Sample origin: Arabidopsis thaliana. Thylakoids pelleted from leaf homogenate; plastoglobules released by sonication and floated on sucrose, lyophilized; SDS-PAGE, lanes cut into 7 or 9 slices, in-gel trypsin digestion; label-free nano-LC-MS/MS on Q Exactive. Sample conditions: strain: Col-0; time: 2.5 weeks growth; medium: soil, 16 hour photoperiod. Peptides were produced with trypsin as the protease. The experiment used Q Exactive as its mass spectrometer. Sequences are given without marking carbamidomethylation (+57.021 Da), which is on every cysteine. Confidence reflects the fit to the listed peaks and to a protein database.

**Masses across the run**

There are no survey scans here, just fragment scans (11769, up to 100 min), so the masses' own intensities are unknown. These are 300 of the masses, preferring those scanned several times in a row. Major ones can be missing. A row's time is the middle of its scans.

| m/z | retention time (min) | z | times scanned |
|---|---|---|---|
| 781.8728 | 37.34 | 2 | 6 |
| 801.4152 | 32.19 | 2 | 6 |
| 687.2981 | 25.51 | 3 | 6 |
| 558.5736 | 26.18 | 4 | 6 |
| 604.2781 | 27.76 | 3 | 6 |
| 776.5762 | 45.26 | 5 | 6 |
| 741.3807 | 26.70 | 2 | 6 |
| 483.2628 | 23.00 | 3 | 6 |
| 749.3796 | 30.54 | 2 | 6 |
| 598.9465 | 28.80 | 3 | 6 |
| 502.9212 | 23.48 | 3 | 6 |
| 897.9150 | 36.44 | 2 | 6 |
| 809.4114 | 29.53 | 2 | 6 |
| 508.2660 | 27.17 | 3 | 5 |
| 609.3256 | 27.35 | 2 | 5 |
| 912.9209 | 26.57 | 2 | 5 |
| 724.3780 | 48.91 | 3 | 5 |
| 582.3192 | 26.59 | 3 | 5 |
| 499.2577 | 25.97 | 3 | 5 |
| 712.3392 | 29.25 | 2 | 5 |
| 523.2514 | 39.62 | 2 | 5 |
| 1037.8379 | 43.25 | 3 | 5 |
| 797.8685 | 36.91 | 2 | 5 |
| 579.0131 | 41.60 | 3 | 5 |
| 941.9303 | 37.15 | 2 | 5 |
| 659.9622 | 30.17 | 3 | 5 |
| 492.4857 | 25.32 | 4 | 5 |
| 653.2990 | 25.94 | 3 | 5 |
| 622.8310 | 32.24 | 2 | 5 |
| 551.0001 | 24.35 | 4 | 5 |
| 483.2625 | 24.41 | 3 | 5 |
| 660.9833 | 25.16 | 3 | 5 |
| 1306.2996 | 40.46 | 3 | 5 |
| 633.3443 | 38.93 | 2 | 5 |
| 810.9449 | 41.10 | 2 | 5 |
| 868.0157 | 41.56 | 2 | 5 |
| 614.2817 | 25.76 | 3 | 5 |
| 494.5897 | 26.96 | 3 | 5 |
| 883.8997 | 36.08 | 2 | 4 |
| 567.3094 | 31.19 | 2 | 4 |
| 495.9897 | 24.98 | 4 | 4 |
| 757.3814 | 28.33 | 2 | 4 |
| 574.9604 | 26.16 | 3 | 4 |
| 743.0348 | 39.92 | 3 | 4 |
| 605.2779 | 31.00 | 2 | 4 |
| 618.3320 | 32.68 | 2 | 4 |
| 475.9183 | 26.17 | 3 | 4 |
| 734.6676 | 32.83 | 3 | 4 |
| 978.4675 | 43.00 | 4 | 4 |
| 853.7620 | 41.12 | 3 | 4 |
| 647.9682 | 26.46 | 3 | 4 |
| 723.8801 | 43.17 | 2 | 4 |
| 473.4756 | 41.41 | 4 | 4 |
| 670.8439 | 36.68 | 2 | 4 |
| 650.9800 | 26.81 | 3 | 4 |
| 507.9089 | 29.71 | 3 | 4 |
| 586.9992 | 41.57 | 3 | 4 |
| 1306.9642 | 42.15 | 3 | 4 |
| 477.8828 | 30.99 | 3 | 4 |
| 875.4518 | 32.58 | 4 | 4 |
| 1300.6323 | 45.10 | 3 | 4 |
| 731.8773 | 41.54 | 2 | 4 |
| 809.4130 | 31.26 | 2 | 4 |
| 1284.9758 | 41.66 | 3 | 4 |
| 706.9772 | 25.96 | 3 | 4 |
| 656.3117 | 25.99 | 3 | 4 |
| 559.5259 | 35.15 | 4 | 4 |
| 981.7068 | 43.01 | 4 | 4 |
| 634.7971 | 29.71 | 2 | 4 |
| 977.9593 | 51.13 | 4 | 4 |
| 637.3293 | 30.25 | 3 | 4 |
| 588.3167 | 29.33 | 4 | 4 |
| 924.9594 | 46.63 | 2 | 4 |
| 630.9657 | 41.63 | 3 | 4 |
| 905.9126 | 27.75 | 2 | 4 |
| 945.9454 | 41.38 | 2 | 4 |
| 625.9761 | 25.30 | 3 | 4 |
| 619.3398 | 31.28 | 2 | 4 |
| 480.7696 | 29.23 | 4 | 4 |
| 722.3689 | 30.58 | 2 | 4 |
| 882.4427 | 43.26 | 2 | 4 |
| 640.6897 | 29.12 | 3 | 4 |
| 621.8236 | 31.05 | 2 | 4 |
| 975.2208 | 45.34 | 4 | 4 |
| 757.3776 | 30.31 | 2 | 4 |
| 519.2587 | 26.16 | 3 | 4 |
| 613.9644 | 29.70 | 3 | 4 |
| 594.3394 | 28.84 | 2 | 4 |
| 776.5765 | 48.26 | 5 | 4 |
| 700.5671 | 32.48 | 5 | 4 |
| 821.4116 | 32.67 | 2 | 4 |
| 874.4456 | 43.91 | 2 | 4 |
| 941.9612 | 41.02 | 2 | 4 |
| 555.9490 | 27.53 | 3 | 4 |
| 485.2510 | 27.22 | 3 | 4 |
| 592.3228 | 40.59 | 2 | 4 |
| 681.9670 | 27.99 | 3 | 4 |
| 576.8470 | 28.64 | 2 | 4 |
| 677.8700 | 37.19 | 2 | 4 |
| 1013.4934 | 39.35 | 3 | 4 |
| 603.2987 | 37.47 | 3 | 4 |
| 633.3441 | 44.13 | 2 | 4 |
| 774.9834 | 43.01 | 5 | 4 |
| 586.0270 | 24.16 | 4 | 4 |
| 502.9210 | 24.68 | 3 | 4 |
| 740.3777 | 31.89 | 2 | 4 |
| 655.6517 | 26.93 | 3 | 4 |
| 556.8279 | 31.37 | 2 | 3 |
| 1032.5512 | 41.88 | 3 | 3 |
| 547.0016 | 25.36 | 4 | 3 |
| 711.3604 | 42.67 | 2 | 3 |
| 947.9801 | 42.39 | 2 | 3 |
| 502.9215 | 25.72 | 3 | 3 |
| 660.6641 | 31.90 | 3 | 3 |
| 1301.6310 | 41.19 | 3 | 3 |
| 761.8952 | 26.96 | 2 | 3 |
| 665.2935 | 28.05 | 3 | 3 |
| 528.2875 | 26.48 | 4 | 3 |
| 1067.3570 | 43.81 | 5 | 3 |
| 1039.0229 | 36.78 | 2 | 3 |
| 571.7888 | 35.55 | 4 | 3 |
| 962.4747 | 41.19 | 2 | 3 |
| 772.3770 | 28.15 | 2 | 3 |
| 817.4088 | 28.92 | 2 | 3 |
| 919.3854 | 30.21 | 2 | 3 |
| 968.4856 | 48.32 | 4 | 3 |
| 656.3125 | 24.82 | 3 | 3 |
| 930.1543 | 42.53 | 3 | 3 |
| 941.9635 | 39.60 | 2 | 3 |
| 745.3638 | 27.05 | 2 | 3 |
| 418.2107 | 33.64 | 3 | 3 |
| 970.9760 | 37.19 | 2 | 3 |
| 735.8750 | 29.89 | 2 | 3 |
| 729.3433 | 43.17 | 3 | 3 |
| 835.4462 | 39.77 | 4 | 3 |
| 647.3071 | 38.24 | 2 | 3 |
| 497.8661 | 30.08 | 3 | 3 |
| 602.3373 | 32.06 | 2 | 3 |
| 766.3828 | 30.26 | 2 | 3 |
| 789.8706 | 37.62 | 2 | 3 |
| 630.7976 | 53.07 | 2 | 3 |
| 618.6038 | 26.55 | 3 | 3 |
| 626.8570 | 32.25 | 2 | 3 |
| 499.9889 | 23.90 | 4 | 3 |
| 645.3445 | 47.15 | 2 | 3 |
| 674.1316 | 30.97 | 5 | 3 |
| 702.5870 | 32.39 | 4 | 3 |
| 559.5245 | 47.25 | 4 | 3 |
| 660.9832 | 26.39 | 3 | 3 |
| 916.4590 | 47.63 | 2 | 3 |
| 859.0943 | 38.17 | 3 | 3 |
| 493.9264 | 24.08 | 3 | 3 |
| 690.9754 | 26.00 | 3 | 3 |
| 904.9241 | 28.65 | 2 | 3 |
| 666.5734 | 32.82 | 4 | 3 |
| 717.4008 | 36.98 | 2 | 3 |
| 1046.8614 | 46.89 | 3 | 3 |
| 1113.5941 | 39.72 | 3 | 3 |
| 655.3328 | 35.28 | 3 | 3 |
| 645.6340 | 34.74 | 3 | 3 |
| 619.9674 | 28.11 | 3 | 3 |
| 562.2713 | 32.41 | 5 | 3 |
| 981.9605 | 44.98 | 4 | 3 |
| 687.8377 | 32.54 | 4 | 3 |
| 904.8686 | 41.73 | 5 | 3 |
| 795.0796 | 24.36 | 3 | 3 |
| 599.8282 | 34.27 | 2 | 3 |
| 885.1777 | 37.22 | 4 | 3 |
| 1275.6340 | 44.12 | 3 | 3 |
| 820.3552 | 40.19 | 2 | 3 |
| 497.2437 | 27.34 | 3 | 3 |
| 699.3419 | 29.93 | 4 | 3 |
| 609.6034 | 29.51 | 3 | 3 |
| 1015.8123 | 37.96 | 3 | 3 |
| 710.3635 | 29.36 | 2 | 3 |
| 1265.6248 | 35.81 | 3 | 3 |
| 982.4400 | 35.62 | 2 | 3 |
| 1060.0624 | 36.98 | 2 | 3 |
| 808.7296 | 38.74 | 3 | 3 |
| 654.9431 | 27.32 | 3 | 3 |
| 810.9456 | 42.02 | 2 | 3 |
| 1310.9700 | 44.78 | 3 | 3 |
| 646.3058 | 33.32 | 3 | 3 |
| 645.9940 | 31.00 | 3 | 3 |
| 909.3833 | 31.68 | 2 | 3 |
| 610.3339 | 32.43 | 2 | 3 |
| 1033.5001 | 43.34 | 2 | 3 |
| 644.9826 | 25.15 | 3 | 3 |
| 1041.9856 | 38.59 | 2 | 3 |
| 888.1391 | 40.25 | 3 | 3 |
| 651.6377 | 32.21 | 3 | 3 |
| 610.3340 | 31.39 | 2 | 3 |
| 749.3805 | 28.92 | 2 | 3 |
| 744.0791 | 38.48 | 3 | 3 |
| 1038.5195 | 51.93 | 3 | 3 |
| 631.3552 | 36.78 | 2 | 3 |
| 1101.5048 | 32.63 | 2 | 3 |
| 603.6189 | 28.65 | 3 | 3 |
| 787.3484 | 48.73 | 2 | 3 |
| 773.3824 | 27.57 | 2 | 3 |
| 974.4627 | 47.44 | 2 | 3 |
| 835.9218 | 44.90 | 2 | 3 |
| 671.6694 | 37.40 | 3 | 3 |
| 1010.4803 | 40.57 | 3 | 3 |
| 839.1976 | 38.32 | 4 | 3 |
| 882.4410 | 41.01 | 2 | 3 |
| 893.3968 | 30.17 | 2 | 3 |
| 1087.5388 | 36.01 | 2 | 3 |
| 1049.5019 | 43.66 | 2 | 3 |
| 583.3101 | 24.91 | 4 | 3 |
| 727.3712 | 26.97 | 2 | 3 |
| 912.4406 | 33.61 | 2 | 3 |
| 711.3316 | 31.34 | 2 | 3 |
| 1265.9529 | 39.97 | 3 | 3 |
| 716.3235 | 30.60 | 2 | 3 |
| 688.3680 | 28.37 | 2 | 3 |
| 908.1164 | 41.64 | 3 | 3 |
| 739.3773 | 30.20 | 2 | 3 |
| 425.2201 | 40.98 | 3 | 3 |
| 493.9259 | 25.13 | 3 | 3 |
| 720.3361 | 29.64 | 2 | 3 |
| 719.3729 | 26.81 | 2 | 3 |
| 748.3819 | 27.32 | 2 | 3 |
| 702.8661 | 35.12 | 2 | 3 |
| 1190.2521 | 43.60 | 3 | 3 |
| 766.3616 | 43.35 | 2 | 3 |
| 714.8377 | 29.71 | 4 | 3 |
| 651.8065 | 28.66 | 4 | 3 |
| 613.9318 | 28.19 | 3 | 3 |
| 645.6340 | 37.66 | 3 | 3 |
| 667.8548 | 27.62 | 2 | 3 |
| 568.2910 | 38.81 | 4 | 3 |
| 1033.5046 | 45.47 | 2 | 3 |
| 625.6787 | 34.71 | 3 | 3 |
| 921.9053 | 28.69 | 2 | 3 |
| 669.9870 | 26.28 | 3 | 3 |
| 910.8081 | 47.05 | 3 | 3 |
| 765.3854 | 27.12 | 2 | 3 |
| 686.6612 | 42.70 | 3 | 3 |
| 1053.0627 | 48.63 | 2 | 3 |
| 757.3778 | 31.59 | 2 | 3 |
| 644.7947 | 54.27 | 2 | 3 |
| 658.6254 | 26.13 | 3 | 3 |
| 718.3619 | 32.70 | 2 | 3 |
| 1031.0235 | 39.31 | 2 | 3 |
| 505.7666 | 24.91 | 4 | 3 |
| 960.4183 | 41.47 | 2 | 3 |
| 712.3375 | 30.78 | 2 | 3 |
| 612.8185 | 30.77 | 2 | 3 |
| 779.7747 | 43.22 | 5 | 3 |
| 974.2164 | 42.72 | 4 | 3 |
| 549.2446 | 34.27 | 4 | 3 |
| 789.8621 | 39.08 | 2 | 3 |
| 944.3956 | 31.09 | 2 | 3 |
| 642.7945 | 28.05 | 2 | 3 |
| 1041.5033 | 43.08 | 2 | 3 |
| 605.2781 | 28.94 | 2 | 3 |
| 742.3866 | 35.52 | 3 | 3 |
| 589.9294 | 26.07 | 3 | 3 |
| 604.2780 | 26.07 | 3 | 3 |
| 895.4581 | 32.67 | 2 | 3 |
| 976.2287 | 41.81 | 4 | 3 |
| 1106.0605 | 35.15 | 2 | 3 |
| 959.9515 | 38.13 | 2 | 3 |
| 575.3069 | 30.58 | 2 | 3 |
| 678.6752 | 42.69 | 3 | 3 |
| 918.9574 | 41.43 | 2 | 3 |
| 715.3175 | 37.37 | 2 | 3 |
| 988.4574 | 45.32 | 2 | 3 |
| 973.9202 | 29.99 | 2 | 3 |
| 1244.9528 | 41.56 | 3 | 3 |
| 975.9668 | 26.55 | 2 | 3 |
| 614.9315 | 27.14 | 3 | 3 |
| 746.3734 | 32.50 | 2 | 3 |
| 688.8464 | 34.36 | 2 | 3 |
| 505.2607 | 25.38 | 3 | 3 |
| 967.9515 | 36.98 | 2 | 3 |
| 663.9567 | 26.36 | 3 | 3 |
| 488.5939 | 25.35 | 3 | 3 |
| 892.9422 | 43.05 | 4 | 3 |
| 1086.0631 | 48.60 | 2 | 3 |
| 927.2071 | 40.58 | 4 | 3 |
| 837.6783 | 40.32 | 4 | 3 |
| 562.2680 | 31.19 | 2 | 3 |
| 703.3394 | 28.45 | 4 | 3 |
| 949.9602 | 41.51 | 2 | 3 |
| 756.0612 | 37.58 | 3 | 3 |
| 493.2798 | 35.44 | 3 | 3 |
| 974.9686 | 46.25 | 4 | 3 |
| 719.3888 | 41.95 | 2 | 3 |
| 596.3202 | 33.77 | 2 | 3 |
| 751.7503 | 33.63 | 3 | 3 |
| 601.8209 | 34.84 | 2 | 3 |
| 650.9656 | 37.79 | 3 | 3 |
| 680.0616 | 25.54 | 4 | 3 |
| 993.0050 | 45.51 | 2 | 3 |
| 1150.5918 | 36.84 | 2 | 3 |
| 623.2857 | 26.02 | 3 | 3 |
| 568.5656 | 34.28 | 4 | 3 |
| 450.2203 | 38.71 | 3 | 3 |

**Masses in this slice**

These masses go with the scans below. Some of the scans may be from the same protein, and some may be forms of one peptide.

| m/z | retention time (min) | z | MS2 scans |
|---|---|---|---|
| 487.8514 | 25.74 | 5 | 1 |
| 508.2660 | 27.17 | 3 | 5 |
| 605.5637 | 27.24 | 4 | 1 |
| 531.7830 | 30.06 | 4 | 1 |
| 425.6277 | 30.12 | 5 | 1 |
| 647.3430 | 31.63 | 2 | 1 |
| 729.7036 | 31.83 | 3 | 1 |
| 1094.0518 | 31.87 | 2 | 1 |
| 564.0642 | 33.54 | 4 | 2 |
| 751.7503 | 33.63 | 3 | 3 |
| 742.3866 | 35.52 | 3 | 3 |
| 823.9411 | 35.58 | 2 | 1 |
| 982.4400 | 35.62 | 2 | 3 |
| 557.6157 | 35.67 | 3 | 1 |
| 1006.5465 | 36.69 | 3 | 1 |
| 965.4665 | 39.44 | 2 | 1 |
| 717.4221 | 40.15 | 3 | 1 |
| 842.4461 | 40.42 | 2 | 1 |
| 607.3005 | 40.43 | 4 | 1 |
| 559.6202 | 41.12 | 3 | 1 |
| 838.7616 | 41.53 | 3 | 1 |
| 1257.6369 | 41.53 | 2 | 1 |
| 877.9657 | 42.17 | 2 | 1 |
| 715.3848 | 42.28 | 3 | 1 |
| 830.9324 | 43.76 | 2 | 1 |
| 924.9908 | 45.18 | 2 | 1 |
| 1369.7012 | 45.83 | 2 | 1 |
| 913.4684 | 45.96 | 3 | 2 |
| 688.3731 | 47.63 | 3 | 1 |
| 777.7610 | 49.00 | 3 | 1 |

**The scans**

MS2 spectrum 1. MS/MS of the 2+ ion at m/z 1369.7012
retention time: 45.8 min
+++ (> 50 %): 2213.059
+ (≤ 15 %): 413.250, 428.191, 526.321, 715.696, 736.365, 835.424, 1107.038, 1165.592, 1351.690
Match: GLELIPSENFTSVSVMQAVGSVMTNK (60%)
Assigned peaks:
736.365	y7
835.424	y8
1165.592	y11
1351.690	y13
2213.059	y21
1107.038	y21^2
526.321	b5

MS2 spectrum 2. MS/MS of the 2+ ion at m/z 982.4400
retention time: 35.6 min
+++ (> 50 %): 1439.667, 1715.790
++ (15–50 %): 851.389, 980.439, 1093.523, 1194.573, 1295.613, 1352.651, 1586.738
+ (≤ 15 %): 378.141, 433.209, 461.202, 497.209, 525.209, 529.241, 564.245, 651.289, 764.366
Match: TM(+15.99)EFSGTTIESLSMEER (99%)
Assigned peaks:
433.209	y3
564.245	y4
651.289	y5
764.366	y6
851.389	y7
980.439	y8
1093.523	y9
1194.573	y10
1295.613	y11
1352.651	y12
1439.667	y13
1586.738	y14
1715.790	y15
525.209	b4
461.202	b4-64
497.209	a4

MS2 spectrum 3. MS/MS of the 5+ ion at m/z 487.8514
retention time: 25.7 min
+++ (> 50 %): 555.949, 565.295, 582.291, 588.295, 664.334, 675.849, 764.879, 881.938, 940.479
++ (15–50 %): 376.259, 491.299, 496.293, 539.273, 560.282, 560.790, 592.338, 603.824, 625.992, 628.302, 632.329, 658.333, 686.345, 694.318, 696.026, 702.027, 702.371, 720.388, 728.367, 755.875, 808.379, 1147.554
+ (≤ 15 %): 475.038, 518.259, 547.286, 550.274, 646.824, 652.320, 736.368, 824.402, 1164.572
Match: IM(+15.99)ALDLPHGGHLSHGYQTDTKK (99%)
Assigned peaks:
376.259	y3
592.338	y5
720.388	y6
940.479	y8
539.273	y9^2
1164.572	y10
736.368	y13^2
764.879	y14^2
555.949	y15^3
881.938	y16^2
588.295	y16^3
625.992	y17^3
664.334	y18^3
702.027	y19^3
560.282	b5
518.259	b15^3
702.371	y6-18
1147.554	y10-17
755.875	y14-18^2
824.402	y15-18^2

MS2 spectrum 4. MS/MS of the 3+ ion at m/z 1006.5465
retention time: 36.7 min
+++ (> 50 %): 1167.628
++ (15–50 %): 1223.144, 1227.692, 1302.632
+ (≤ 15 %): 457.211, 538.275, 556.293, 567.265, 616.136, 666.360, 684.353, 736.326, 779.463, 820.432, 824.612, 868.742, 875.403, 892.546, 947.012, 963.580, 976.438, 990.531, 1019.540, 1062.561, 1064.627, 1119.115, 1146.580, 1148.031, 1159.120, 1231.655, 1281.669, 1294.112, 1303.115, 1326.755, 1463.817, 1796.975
Match: WGVNVQPLSGSPANFHVYTALLKPHER (90%)
Assigned peaks:
538.275	y4
666.360	y5
779.463	y6
892.546	y7
963.580	y8
1064.627	y9
1227.692	y10
1326.755	y11
1463.817	y12
947.012	y16^2
990.531	y17^2
1062.561	y19^2
1119.115	y20^2
1167.628	y21^2
1231.655	y22^2
556.293	b5
684.353	b6
1159.120	y21-17^2
1223.144	y22-17^2

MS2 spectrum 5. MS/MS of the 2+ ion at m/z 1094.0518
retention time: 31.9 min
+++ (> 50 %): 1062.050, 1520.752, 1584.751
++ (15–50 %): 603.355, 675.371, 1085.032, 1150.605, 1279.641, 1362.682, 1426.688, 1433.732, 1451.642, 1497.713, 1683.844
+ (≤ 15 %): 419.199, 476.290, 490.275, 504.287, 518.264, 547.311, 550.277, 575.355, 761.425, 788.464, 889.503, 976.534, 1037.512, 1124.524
Match: LKDFVSAM(+15.99)ESSSTIQSEIAK (99%)
Assigned peaks:
547.311	y5
675.371	y6
788.464	y7
889.503	y8
976.534	y9
1150.605	y11
1279.641	y12
1426.688	y13
1497.713	y14
1584.751	y15
1683.844	y16
504.287	b4
603.355	b5
761.425	b7
1037.512	b9
1124.524	b10
1362.682	y13-64
1520.752	y15-64
476.290	a4
575.355	a5
1062.050	p-64^2
1085.032	p-18^2

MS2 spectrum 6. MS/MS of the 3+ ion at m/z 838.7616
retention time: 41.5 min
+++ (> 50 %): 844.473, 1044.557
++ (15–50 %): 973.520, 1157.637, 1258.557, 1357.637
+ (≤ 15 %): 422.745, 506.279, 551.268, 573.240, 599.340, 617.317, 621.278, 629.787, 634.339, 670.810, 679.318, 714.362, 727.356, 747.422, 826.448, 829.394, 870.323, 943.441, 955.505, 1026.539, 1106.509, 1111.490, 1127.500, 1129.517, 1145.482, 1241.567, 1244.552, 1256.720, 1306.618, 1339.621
Match: LKEDLDDNWEVLAEPIQTVMR (99%)
Assigned peaks:
506.279	y4
634.339	y5
747.422	y6
844.473	y7
422.745	y7^2
973.520	y8
1044.557	y9
1157.637	y10
1256.720	y11
599.340	b5
714.362	b6
829.394	b7
943.441	b8
1129.517	b9
1258.557	b10
629.787	b10^2
1357.637	b11
679.318	b11^2
617.317	y5-17
826.448	y7-18
955.505	y8-18
1026.539	y9-18
1111.490	b9-18
621.278	b10-17^2
1339.621	b11-18
670.810	b11-17^2
727.356	b12-17^2

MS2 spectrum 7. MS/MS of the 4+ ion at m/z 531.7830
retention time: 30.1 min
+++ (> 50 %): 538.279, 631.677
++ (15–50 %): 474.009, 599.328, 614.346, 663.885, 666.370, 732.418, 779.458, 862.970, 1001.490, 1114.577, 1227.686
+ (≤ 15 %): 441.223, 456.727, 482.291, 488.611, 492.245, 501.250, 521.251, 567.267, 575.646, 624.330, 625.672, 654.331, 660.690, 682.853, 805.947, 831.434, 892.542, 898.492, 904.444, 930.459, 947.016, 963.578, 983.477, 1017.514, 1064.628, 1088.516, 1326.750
Relative to scan 4, the neutral mass is about 893.51 Da lighter. Shared peaks include that scan's y5, y6, y7, y8, y9, y10, y11 and y16^2.
Match: SGSPANFHVYTALLKPHER (99%)
Assigned peaks:
441.223	y3
538.279	y4
666.370	y5
779.458	y6
892.542	y7
963.578	y8
482.291	y8^2
1064.628	y9
1227.686	y10
614.346	y10^2
1326.750	y11
663.885	y11^2
732.418	y12^2
488.611	y12^3
805.947	y13^2
862.970	y14^2
575.646	y14^3
898.492	y15^2
599.328	y15^3
947.016	y16^2
631.677	y16^3
474.009	y16^4
660.690	y17^3
521.251	y4-17
501.250	internal HVYT
567.267	internal PANFH

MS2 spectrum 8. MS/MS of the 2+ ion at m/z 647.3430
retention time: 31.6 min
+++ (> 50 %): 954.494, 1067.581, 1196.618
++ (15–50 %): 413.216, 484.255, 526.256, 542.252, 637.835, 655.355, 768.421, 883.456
Match: PEIADIIEHEK (99%)
Assigned peaks:
413.216	y3
542.252	y4
768.421	y6
883.456	y7
954.494	y8
1067.581	y9
1196.618	y10
526.256	b5

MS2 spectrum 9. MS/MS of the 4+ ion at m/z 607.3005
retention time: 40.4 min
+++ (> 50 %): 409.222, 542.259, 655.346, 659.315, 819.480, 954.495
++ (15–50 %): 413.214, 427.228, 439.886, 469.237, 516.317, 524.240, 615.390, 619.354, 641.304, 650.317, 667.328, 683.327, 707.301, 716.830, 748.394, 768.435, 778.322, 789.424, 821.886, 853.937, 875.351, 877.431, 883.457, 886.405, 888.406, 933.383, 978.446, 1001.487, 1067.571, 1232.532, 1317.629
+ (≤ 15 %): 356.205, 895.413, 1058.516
Match: no peptide assigned

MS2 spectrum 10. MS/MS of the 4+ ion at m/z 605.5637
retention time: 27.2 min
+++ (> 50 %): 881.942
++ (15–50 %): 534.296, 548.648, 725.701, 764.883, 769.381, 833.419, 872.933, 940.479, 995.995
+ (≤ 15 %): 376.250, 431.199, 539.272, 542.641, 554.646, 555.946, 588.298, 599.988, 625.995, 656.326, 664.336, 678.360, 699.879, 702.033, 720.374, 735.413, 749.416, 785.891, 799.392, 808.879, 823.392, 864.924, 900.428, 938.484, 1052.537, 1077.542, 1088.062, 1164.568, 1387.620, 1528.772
Relative to scan 3, the neutral mass is about 15.99 Da lighter. Recurring here: that scan's y10, y14^2, y15^3, y16^2, y16^3, y17^3, y18^3 and y19^3.
Match: IMALDLPHGGHLSHGYQTDTKK (99%)
Assigned peaks:
376.250	y3
940.479	y8
1077.542	y9
539.272	y9^2
1164.568	y10
1528.772	y14
764.883	y14^2
833.419	y15^2
555.946	y15^3
881.942	y16^2
588.298	y16^3
938.484	y17^2
625.995	y17^3
995.995	y18^2
664.336	y18^3
1052.537	y19^2
702.033	y19^3
1088.062	y20^2
725.701	y20^3
769.381	y21^3
872.933	y16-18^2
431.199	internal MALD

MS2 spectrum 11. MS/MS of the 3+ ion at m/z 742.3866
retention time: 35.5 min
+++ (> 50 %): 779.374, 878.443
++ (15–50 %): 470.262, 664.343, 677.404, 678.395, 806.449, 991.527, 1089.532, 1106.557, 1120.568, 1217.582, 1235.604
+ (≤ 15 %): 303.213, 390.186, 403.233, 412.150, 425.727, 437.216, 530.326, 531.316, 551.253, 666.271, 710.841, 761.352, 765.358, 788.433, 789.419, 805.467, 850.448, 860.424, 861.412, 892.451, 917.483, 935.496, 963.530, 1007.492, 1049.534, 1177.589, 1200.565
Match: AGLH(+15.99)PDTAVNKNEIMNMLIK (25%) / AGLHP(+15.99)DTAVNKNEIMNMLIK (15%)
Assigned peaks for the first candidate:
991.527	y8
779.374	b8
390.186	b8^2
878.443	b9
1120.568	b11
861.412	b16^2
761.352	b8-18
860.424	b9-18
1217.582	b12-17

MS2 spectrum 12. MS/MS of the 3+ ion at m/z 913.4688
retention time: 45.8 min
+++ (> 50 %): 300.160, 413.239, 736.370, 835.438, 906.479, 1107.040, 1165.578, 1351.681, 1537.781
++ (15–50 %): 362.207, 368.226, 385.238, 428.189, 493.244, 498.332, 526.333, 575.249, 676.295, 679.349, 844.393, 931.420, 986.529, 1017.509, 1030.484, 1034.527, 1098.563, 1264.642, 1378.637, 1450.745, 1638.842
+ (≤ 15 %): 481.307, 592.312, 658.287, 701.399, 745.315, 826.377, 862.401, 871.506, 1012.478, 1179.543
Match: GLELIPSENFTSVSVMQAVGSVMTNK (99%)
Assigned peaks:
362.207	y3
493.244	y4
592.312	y5
679.349	y6
736.370	y7
835.438	y8
906.479	y9
1034.527	y10
1165.578	y11
1264.642	y12
1351.681	y13
1450.745	y14
1537.781	y15
1638.842	y16
1107.040	y21^2
300.160	b3
413.239	b4
526.333	b5
1017.509	y10-17
498.332	a5
575.249	internal PSENF
676.295	internal PSENFT

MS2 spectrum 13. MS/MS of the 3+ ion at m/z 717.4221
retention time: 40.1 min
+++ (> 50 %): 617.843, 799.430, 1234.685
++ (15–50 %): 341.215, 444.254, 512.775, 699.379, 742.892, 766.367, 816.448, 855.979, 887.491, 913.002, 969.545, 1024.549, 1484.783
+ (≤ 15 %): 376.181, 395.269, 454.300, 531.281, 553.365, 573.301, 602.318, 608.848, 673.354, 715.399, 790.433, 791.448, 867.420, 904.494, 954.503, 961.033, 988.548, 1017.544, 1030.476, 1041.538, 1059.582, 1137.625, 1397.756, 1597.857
Match: VLLNLLSYPLHATLASPEAK (90%)
Assigned peaks:
444.254	y4
531.281	y5
602.318	y6
715.399	y7
816.448	y8
887.491	y9
1024.549	y10
512.775	y10^2
1137.625	y11
1234.685	y12
617.843	y12^2
1397.756	y13
699.379	y13^2
1484.783	y14
742.892	y14^2
1597.857	y15
799.430	y15^2
855.979	y16^2
913.002	y17^2
969.545	y18^2
553.365	b5
608.848	y12-18^2
790.433	y15-18^2
904.494	y17-17^2
961.033	y18-17^2

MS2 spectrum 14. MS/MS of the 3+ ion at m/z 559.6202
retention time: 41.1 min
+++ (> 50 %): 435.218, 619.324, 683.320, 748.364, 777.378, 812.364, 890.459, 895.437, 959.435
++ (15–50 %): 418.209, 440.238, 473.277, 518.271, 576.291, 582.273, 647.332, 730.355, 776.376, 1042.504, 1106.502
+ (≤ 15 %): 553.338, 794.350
Match: ISAVSIFFETM(+15.99)PYR (40%)
Assigned peaks:
582.273	y4
683.320	y5
812.364	y6
959.435	y7
1106.502	y8
418.209	y3-17
518.271	y4-64
619.324	y5-64
748.364	y6-64
794.350	y6-18
895.437	y7-64
1042.504	y8-64
730.355	y12-17^2
553.338	b6-18

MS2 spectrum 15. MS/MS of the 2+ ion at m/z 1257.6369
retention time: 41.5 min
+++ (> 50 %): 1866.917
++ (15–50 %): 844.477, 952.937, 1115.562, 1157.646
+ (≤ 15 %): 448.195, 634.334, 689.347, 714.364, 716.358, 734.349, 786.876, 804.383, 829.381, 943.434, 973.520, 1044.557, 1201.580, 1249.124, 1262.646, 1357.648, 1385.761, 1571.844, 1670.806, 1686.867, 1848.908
The same neutral mass as scan 6, in a different charge state and at about the same time. The peaks in common include that scan's b7, b8, b11, y5, y7, y8, y9 and y10.
Match: LKEDLDDNWEVLAEPIQTVMR (90%)
Assigned peaks:
634.334	y5
844.477	y7
973.520	y8
1044.557	y9
1157.646	y10
1385.761	y12
1571.844	y13
714.364	b6
829.381	b7
943.434	b8
1357.648	b11
1670.806	b14
1249.124	p-17^2

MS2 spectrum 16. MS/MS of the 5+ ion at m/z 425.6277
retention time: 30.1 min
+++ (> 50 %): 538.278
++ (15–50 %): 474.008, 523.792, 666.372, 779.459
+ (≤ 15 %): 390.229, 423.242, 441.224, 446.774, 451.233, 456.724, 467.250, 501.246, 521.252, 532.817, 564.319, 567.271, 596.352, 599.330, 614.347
Same neutral mass as scan 7, in a different charge state and at about the same time. Shared peaks include scan 7's y3, y4, y5, y6, y10^2 and y15^3.
Match: SGSPANFHVYTALLKPHER (90%)
Assigned peaks:
441.224	y3
538.278	y4
666.372	y5
779.459	y6
390.229	y6^2
446.774	y7^2
532.817	y9^2
614.347	y10^2
599.330	y15^3
521.252	y4-17
501.246	internal HVYT
567.271	internal PANFH

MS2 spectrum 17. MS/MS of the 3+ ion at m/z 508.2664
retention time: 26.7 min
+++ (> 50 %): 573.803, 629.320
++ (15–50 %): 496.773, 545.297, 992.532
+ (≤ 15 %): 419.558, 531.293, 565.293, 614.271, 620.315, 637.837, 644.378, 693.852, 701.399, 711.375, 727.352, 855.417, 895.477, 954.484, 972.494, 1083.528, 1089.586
Match: no peptide assigned

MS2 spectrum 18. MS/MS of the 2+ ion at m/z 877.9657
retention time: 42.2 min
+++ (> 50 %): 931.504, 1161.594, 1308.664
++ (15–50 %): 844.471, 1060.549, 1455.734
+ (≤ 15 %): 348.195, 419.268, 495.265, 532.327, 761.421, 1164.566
Match: VSLFFTESPTNPFLR (99%)
Assigned peaks:
532.327	y4
844.471	y7
931.504	y8
1060.549	y9
1161.594	y10
1308.664	y11
1455.734	y12
348.195	internal SLF
495.265	internal SLFF

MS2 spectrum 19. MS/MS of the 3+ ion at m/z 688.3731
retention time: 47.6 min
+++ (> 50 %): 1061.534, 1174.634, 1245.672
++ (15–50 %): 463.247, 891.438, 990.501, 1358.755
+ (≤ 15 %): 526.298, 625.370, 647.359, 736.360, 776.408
Match: TYVGAAAALALAVDEALHLGH (90%)
Assigned peaks:
463.247	y4
647.359	y6
776.408	y7
891.438	y8
990.501	y9
1061.534	y10
1174.634	y11
1245.672	y12
1358.755	y13

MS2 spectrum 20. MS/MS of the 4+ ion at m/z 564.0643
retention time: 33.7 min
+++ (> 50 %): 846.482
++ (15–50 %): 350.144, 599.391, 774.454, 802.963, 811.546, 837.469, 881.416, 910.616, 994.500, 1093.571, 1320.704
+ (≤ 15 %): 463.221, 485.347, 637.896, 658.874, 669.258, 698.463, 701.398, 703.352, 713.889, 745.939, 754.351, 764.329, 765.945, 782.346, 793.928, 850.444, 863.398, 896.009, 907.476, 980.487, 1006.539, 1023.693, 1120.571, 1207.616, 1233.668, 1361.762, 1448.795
Match: GYELVSGGTDNHLVLVNLKPK (99%)
Assigned peaks:
485.347	y4
599.391	y5
698.463	y6
811.546	y7
910.616	y8
1023.693	y9
637.896	y11^2
745.939	y13^2
774.454	y14^2
802.963	y15^2
846.482	y16^2
896.009	y17^2
463.221	b4
765.945	y14-17^2
837.469	y16-18^2

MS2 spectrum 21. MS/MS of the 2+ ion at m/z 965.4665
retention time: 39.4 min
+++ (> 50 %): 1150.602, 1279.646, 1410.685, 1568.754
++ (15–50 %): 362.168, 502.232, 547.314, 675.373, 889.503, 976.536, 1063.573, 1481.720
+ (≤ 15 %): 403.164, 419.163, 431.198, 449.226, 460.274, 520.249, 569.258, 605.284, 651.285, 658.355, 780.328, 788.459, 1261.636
Relative to scan 5, this peptide measures about 257.17 Da lighter. Shared peaks include that scan's y5, y6, y7, y8, y9, y11 and y12. Moved by the same mass: that scan's b9 to 780.328 (b7 here).
Match: DFVSAMESSSTIQSEIAK (99%)
Assigned peaks:
460.274	y4
547.314	y5
675.373	y6
788.459	y7
889.503	y8
976.536	y9
1063.573	y10
1150.602	y11
1279.646	y12
1410.685	y13
1481.720	y14
1568.754	y15
362.168	b3
520.249	b5
651.285	b6
780.328	b7
658.355	y6-17
1261.636	y12-18
431.198	b4-18
502.232	b5-18
419.163	internal SAME

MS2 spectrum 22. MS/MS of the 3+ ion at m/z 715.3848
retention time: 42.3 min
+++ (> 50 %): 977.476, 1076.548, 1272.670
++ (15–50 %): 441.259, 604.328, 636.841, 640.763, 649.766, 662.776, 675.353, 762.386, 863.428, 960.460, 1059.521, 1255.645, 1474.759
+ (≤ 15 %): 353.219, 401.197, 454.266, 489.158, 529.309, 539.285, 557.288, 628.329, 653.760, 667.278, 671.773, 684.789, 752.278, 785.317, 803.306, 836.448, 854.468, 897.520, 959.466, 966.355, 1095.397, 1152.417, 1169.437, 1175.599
Match: GIVTDAITTPVVNTSAYFFK (90%)
Assigned peaks:
675.353	y5
762.386	y6
863.428	y7
977.476	y8
1076.548	y9
1175.599	y10
1272.670	y11
636.841	y11^2
1474.759	y13
557.288	b6
959.466	y8-18
960.460	y8-17
1059.521	y9-17
1255.645	y11-17
628.329	y11-17^2
353.219	b4-18
539.285	b6-18
854.468	b9-18

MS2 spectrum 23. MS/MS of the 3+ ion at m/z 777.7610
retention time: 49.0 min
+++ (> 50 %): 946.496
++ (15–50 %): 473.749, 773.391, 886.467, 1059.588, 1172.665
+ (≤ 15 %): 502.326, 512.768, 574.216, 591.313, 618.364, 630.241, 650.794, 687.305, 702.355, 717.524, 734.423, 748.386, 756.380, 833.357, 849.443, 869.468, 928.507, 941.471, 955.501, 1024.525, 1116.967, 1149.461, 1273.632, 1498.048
Match: ALM(+15.99)LQEALSSVILPTMDELIK (90%)
Assigned peaks:
502.326	y4
748.386	y6
849.443	y7
946.496	y8
473.749	y8^2
1059.588	y9
1172.665	y10
702.355	b6
773.391	b7
886.467	b8
955.501	b9-18
687.305	internal PTMDEL

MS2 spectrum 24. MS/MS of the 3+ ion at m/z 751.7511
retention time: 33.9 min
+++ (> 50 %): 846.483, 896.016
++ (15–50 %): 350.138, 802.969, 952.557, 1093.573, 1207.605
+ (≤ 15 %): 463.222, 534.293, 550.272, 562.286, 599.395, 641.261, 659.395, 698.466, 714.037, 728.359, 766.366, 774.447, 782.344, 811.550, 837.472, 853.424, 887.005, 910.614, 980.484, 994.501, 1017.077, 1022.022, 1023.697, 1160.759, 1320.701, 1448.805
The same neutral mass as scan 20, in a different charge state and at about the same time. Shared peaks include scan 20's y6, y7, y8, y9, y14^2, y15^2, y16^2 and y17^2.
Match: GYELVSGGTDNHLVLVNLKPK (99%)
Assigned peaks:
599.395	y5
698.466	y6
811.550	y7
910.614	y8
1023.697	y9
1160.759	y10
774.447	y14^2
802.969	y15^2
846.483	y16^2
896.016	y17^2
952.557	y18^2
1017.077	y19^2
350.138	b3
463.222	b4
562.286	b5
837.472	y16-18^2
887.005	y17-18^2
534.293	a5

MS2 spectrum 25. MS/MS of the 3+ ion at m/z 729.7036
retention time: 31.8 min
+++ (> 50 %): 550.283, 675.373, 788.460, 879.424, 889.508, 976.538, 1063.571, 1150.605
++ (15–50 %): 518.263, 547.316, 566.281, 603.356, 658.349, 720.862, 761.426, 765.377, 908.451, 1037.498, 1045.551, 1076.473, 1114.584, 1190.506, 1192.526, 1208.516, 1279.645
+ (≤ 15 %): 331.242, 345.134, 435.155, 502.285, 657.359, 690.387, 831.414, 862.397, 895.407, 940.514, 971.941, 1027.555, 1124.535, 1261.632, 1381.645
The same neutral mass as scan 5, at another charge and at about the same time. The peaks in common include scan 5's b10, y5, y6, y7, y8, y9, y11 and y12.
Match: LKDFVSAM(+15.99)ESSSTIQSEIAK (99%)
Assigned peaks:
547.316	y5
675.373	y6
788.460	y7
889.508	y8
976.538	y9
1063.571	y10
1150.605	y11
1279.645	y12
603.356	b5
690.387	b6
761.426	b7
908.451	b8
1037.498	b9
1124.535	b10
657.359	y6-18
658.349	y6-17
1045.551	y10-18
1261.632	y12-18
1381.645	b13-18
435.155	internal SAM(+15.99)E

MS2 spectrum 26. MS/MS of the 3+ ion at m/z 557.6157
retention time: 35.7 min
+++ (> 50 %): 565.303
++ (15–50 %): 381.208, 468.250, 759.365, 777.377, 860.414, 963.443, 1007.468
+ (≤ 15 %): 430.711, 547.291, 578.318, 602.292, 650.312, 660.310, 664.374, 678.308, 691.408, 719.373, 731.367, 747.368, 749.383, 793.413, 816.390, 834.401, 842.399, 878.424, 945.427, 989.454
Match: LSNIPEVTEVPSFSK + an aluminium ion in place of three protons (+23.958 Da) (site open) (90%)
Assigned peaks:
468.250	y4
565.303	y5
664.374	y6
793.413	y7
678.308	b6
777.377	b7
878.424	b8
1007.468	b9
547.291	y5-18
759.365	b7-18
860.414	b8-18
989.454	b9-18
650.312	a6
749.383	a7

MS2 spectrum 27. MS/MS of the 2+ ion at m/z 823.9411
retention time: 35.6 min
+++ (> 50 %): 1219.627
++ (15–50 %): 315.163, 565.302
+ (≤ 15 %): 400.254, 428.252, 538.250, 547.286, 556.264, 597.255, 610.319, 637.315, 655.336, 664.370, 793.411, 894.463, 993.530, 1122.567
Compared with scan 26, the neutral mass is about 23.96 Da lighter. Recurring here: scan 26's y5, y6 and y7.
Match: LSNIPEVTEVPSFSK (99%)
Assigned peaks:
565.302	y5
664.370	y6
793.411	y7
894.463	y8
993.530	y9
1122.567	y10
1219.627	y11
610.319	y11^2
315.163	b3
428.252	b4
547.286	y5-18
637.315	b6-17
400.254	a4
556.264	internal PEVTE
655.336	internal PEVTEV

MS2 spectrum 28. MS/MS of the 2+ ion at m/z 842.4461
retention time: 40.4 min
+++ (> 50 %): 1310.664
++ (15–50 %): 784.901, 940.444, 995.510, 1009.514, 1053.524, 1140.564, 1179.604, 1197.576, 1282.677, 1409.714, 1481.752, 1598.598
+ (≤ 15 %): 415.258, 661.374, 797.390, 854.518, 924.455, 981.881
Match: AVMLADMAHISGLVAAN (65%)
Assigned peaks:
940.444	b9
1053.524	b10
1140.564	b11
1197.576	b12
1310.664	b13
1409.714	b14
1282.677	a13

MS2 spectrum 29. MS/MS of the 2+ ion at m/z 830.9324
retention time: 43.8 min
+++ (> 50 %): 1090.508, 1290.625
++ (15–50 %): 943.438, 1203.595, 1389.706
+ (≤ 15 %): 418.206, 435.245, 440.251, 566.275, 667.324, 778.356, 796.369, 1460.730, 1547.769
Match: ISAVSIFFETMPYR (99%)
Assigned peaks:
566.275	y4
667.324	y5
796.369	y6
943.438	y7
1090.508	y8
1203.595	y9
1290.625	y10
1389.706	y11
1460.730	y12
1547.769	y13
418.206	y3-17
778.356	y6-18
440.251	b5-18

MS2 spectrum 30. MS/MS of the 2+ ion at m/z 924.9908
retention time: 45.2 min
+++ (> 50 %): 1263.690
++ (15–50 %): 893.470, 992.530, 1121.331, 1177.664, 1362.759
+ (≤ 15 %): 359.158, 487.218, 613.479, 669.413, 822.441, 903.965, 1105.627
Match: TEQQVSALVAQIFQMR (90%)
Assigned peaks:
822.441	y6
893.470	y7
992.530	y8
1105.627	y9
1263.690	y11
1362.759	y12
359.158	b3
487.218	b4

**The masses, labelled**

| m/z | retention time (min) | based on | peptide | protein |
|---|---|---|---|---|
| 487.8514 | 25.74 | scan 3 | IM(+15.99)ALDLPHGGHLSHGYQTDTKK | SHM1 (or a close relative) |
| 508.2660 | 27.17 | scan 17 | unassigned | - |
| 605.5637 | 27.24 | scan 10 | IMALDLPHGGHLSHGYQTDTKK | SHM1 (or a close relative) |
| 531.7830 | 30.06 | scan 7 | SGSPANFHVYTALLKPHER | SHM1 |
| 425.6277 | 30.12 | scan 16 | SGSPANFHVYTALLKPHER | SHM1 |
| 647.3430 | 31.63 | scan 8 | PEIADIIEHEK | SHM1 |
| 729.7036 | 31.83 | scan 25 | LKDFVSAM(+15.99)ESSSTIQSEIAK | SHM1 |
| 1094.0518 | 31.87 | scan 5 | LKDFVSAM(+15.99)ESSSTIQSEIAK | SHM1 |
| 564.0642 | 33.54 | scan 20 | GYELVSGGTDNHLVLVNLKPK | SHM1 |
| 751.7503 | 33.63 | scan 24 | GYELVSGGTDNHLVLVNLKPK | SHM1 |
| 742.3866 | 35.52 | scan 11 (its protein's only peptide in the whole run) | AGLH(+15.99)PDTAVNKNEIMNMLIK (only a guess) | GLR3.3, if the peptide is right (rests on one peptide) |
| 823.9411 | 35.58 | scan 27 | LSNIPEVTEVPSFSK | Adenylosuccinate lyase (Q8RY94) |
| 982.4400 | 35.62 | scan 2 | TM(+15.99)EFSGTTIESLSMEER | IIL1 |
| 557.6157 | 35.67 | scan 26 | LSNIPEVTEVPSFSK + an aluminium ion in place of three protons (+23.958 Da) (site open) | Adenylosuccinate lyase (Q8RY94) |
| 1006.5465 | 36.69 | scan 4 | WGVNVQPLSGSPANFHVYTALLKPHER | SHM1 |
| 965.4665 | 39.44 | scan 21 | DFVSAMESSSTIQSEIAK | SHM1 |
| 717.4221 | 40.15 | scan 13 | VLLNLLSYPLHATLASPEAK | OVA3 |
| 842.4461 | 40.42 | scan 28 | AVMLADMAHISGLVAAN (uncertain) | SHM1, if the peptide is right |
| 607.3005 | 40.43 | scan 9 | unassigned | - |
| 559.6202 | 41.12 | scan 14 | ISAVSIFFETM(+15.99)PYR (only a guess) | SHM1 (or a close relative), if the peptide is right |
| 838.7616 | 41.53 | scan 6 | LKEDLDDNWEVLAEPIQTVMR | Adenylosuccinate lyase (Q8RY94) |
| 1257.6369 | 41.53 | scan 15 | LKEDLDDNWEVLAEPIQTVMR | Adenylosuccinate lyase (Q8RY94) |
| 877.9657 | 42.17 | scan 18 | VSLFFTESPTNPFLR | CGS1 (or a close relative) |
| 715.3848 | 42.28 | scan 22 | GIVTDAITTPVVNTSAYFFK | CGS1 |
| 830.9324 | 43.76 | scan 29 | ISAVSIFFETMPYR | SHM1 (or a close relative) |
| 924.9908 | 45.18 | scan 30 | TEQQVSALVAQIFQMR | FFC |
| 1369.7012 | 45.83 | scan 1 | GLELIPSENFTSVSVMQAVGSVMTNK (uncertain) | SHM1, if the peptide is right |
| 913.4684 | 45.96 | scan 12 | GLELIPSENFTSVSVMQAVGSVMTNK | SHM1 |
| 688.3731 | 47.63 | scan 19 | TYVGAAAALALAVDEALHLGH | Adenylosuccinate lyase (Q8RY94) |
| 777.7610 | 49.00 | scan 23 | ALM(+15.99)LQEALSSVILPTMDELIK | Adenylosuccinate lyase (Q8RY94) |

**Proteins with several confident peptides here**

- Scans 3, 4, 5, 7, 8, 10, 12, 16, 20, 21, 24, 25 and 29: 9 peptides of Serine hydroxymethyltransferase 1, mitochondrial (SHM1, Q9SZJ5). These scans cover residues 60-70, 76-101, 140-202, 374-394 and 472-491 of its 517 residues. 2 of the peptides could also come from a close relative. Scans 1, 14 and 28 may belong here too.
- Scans 6, 15, 19, 23, 26 and 27: 4 peptides of Adenylosuccinate lyase (At4g18440, Q8RY94). These scans cover residues 120-134, 205-225, 447-467 and 516-536 of its 536 residues.
- Scans 18 and 22: 2 peptides of Cystathionine gamma-synthase 1, chloroplastic (CGS1, P55217). These scans cover residues 189-208 and 319-333 of its 563 residues. 1 of the peptides could also come from a close relative.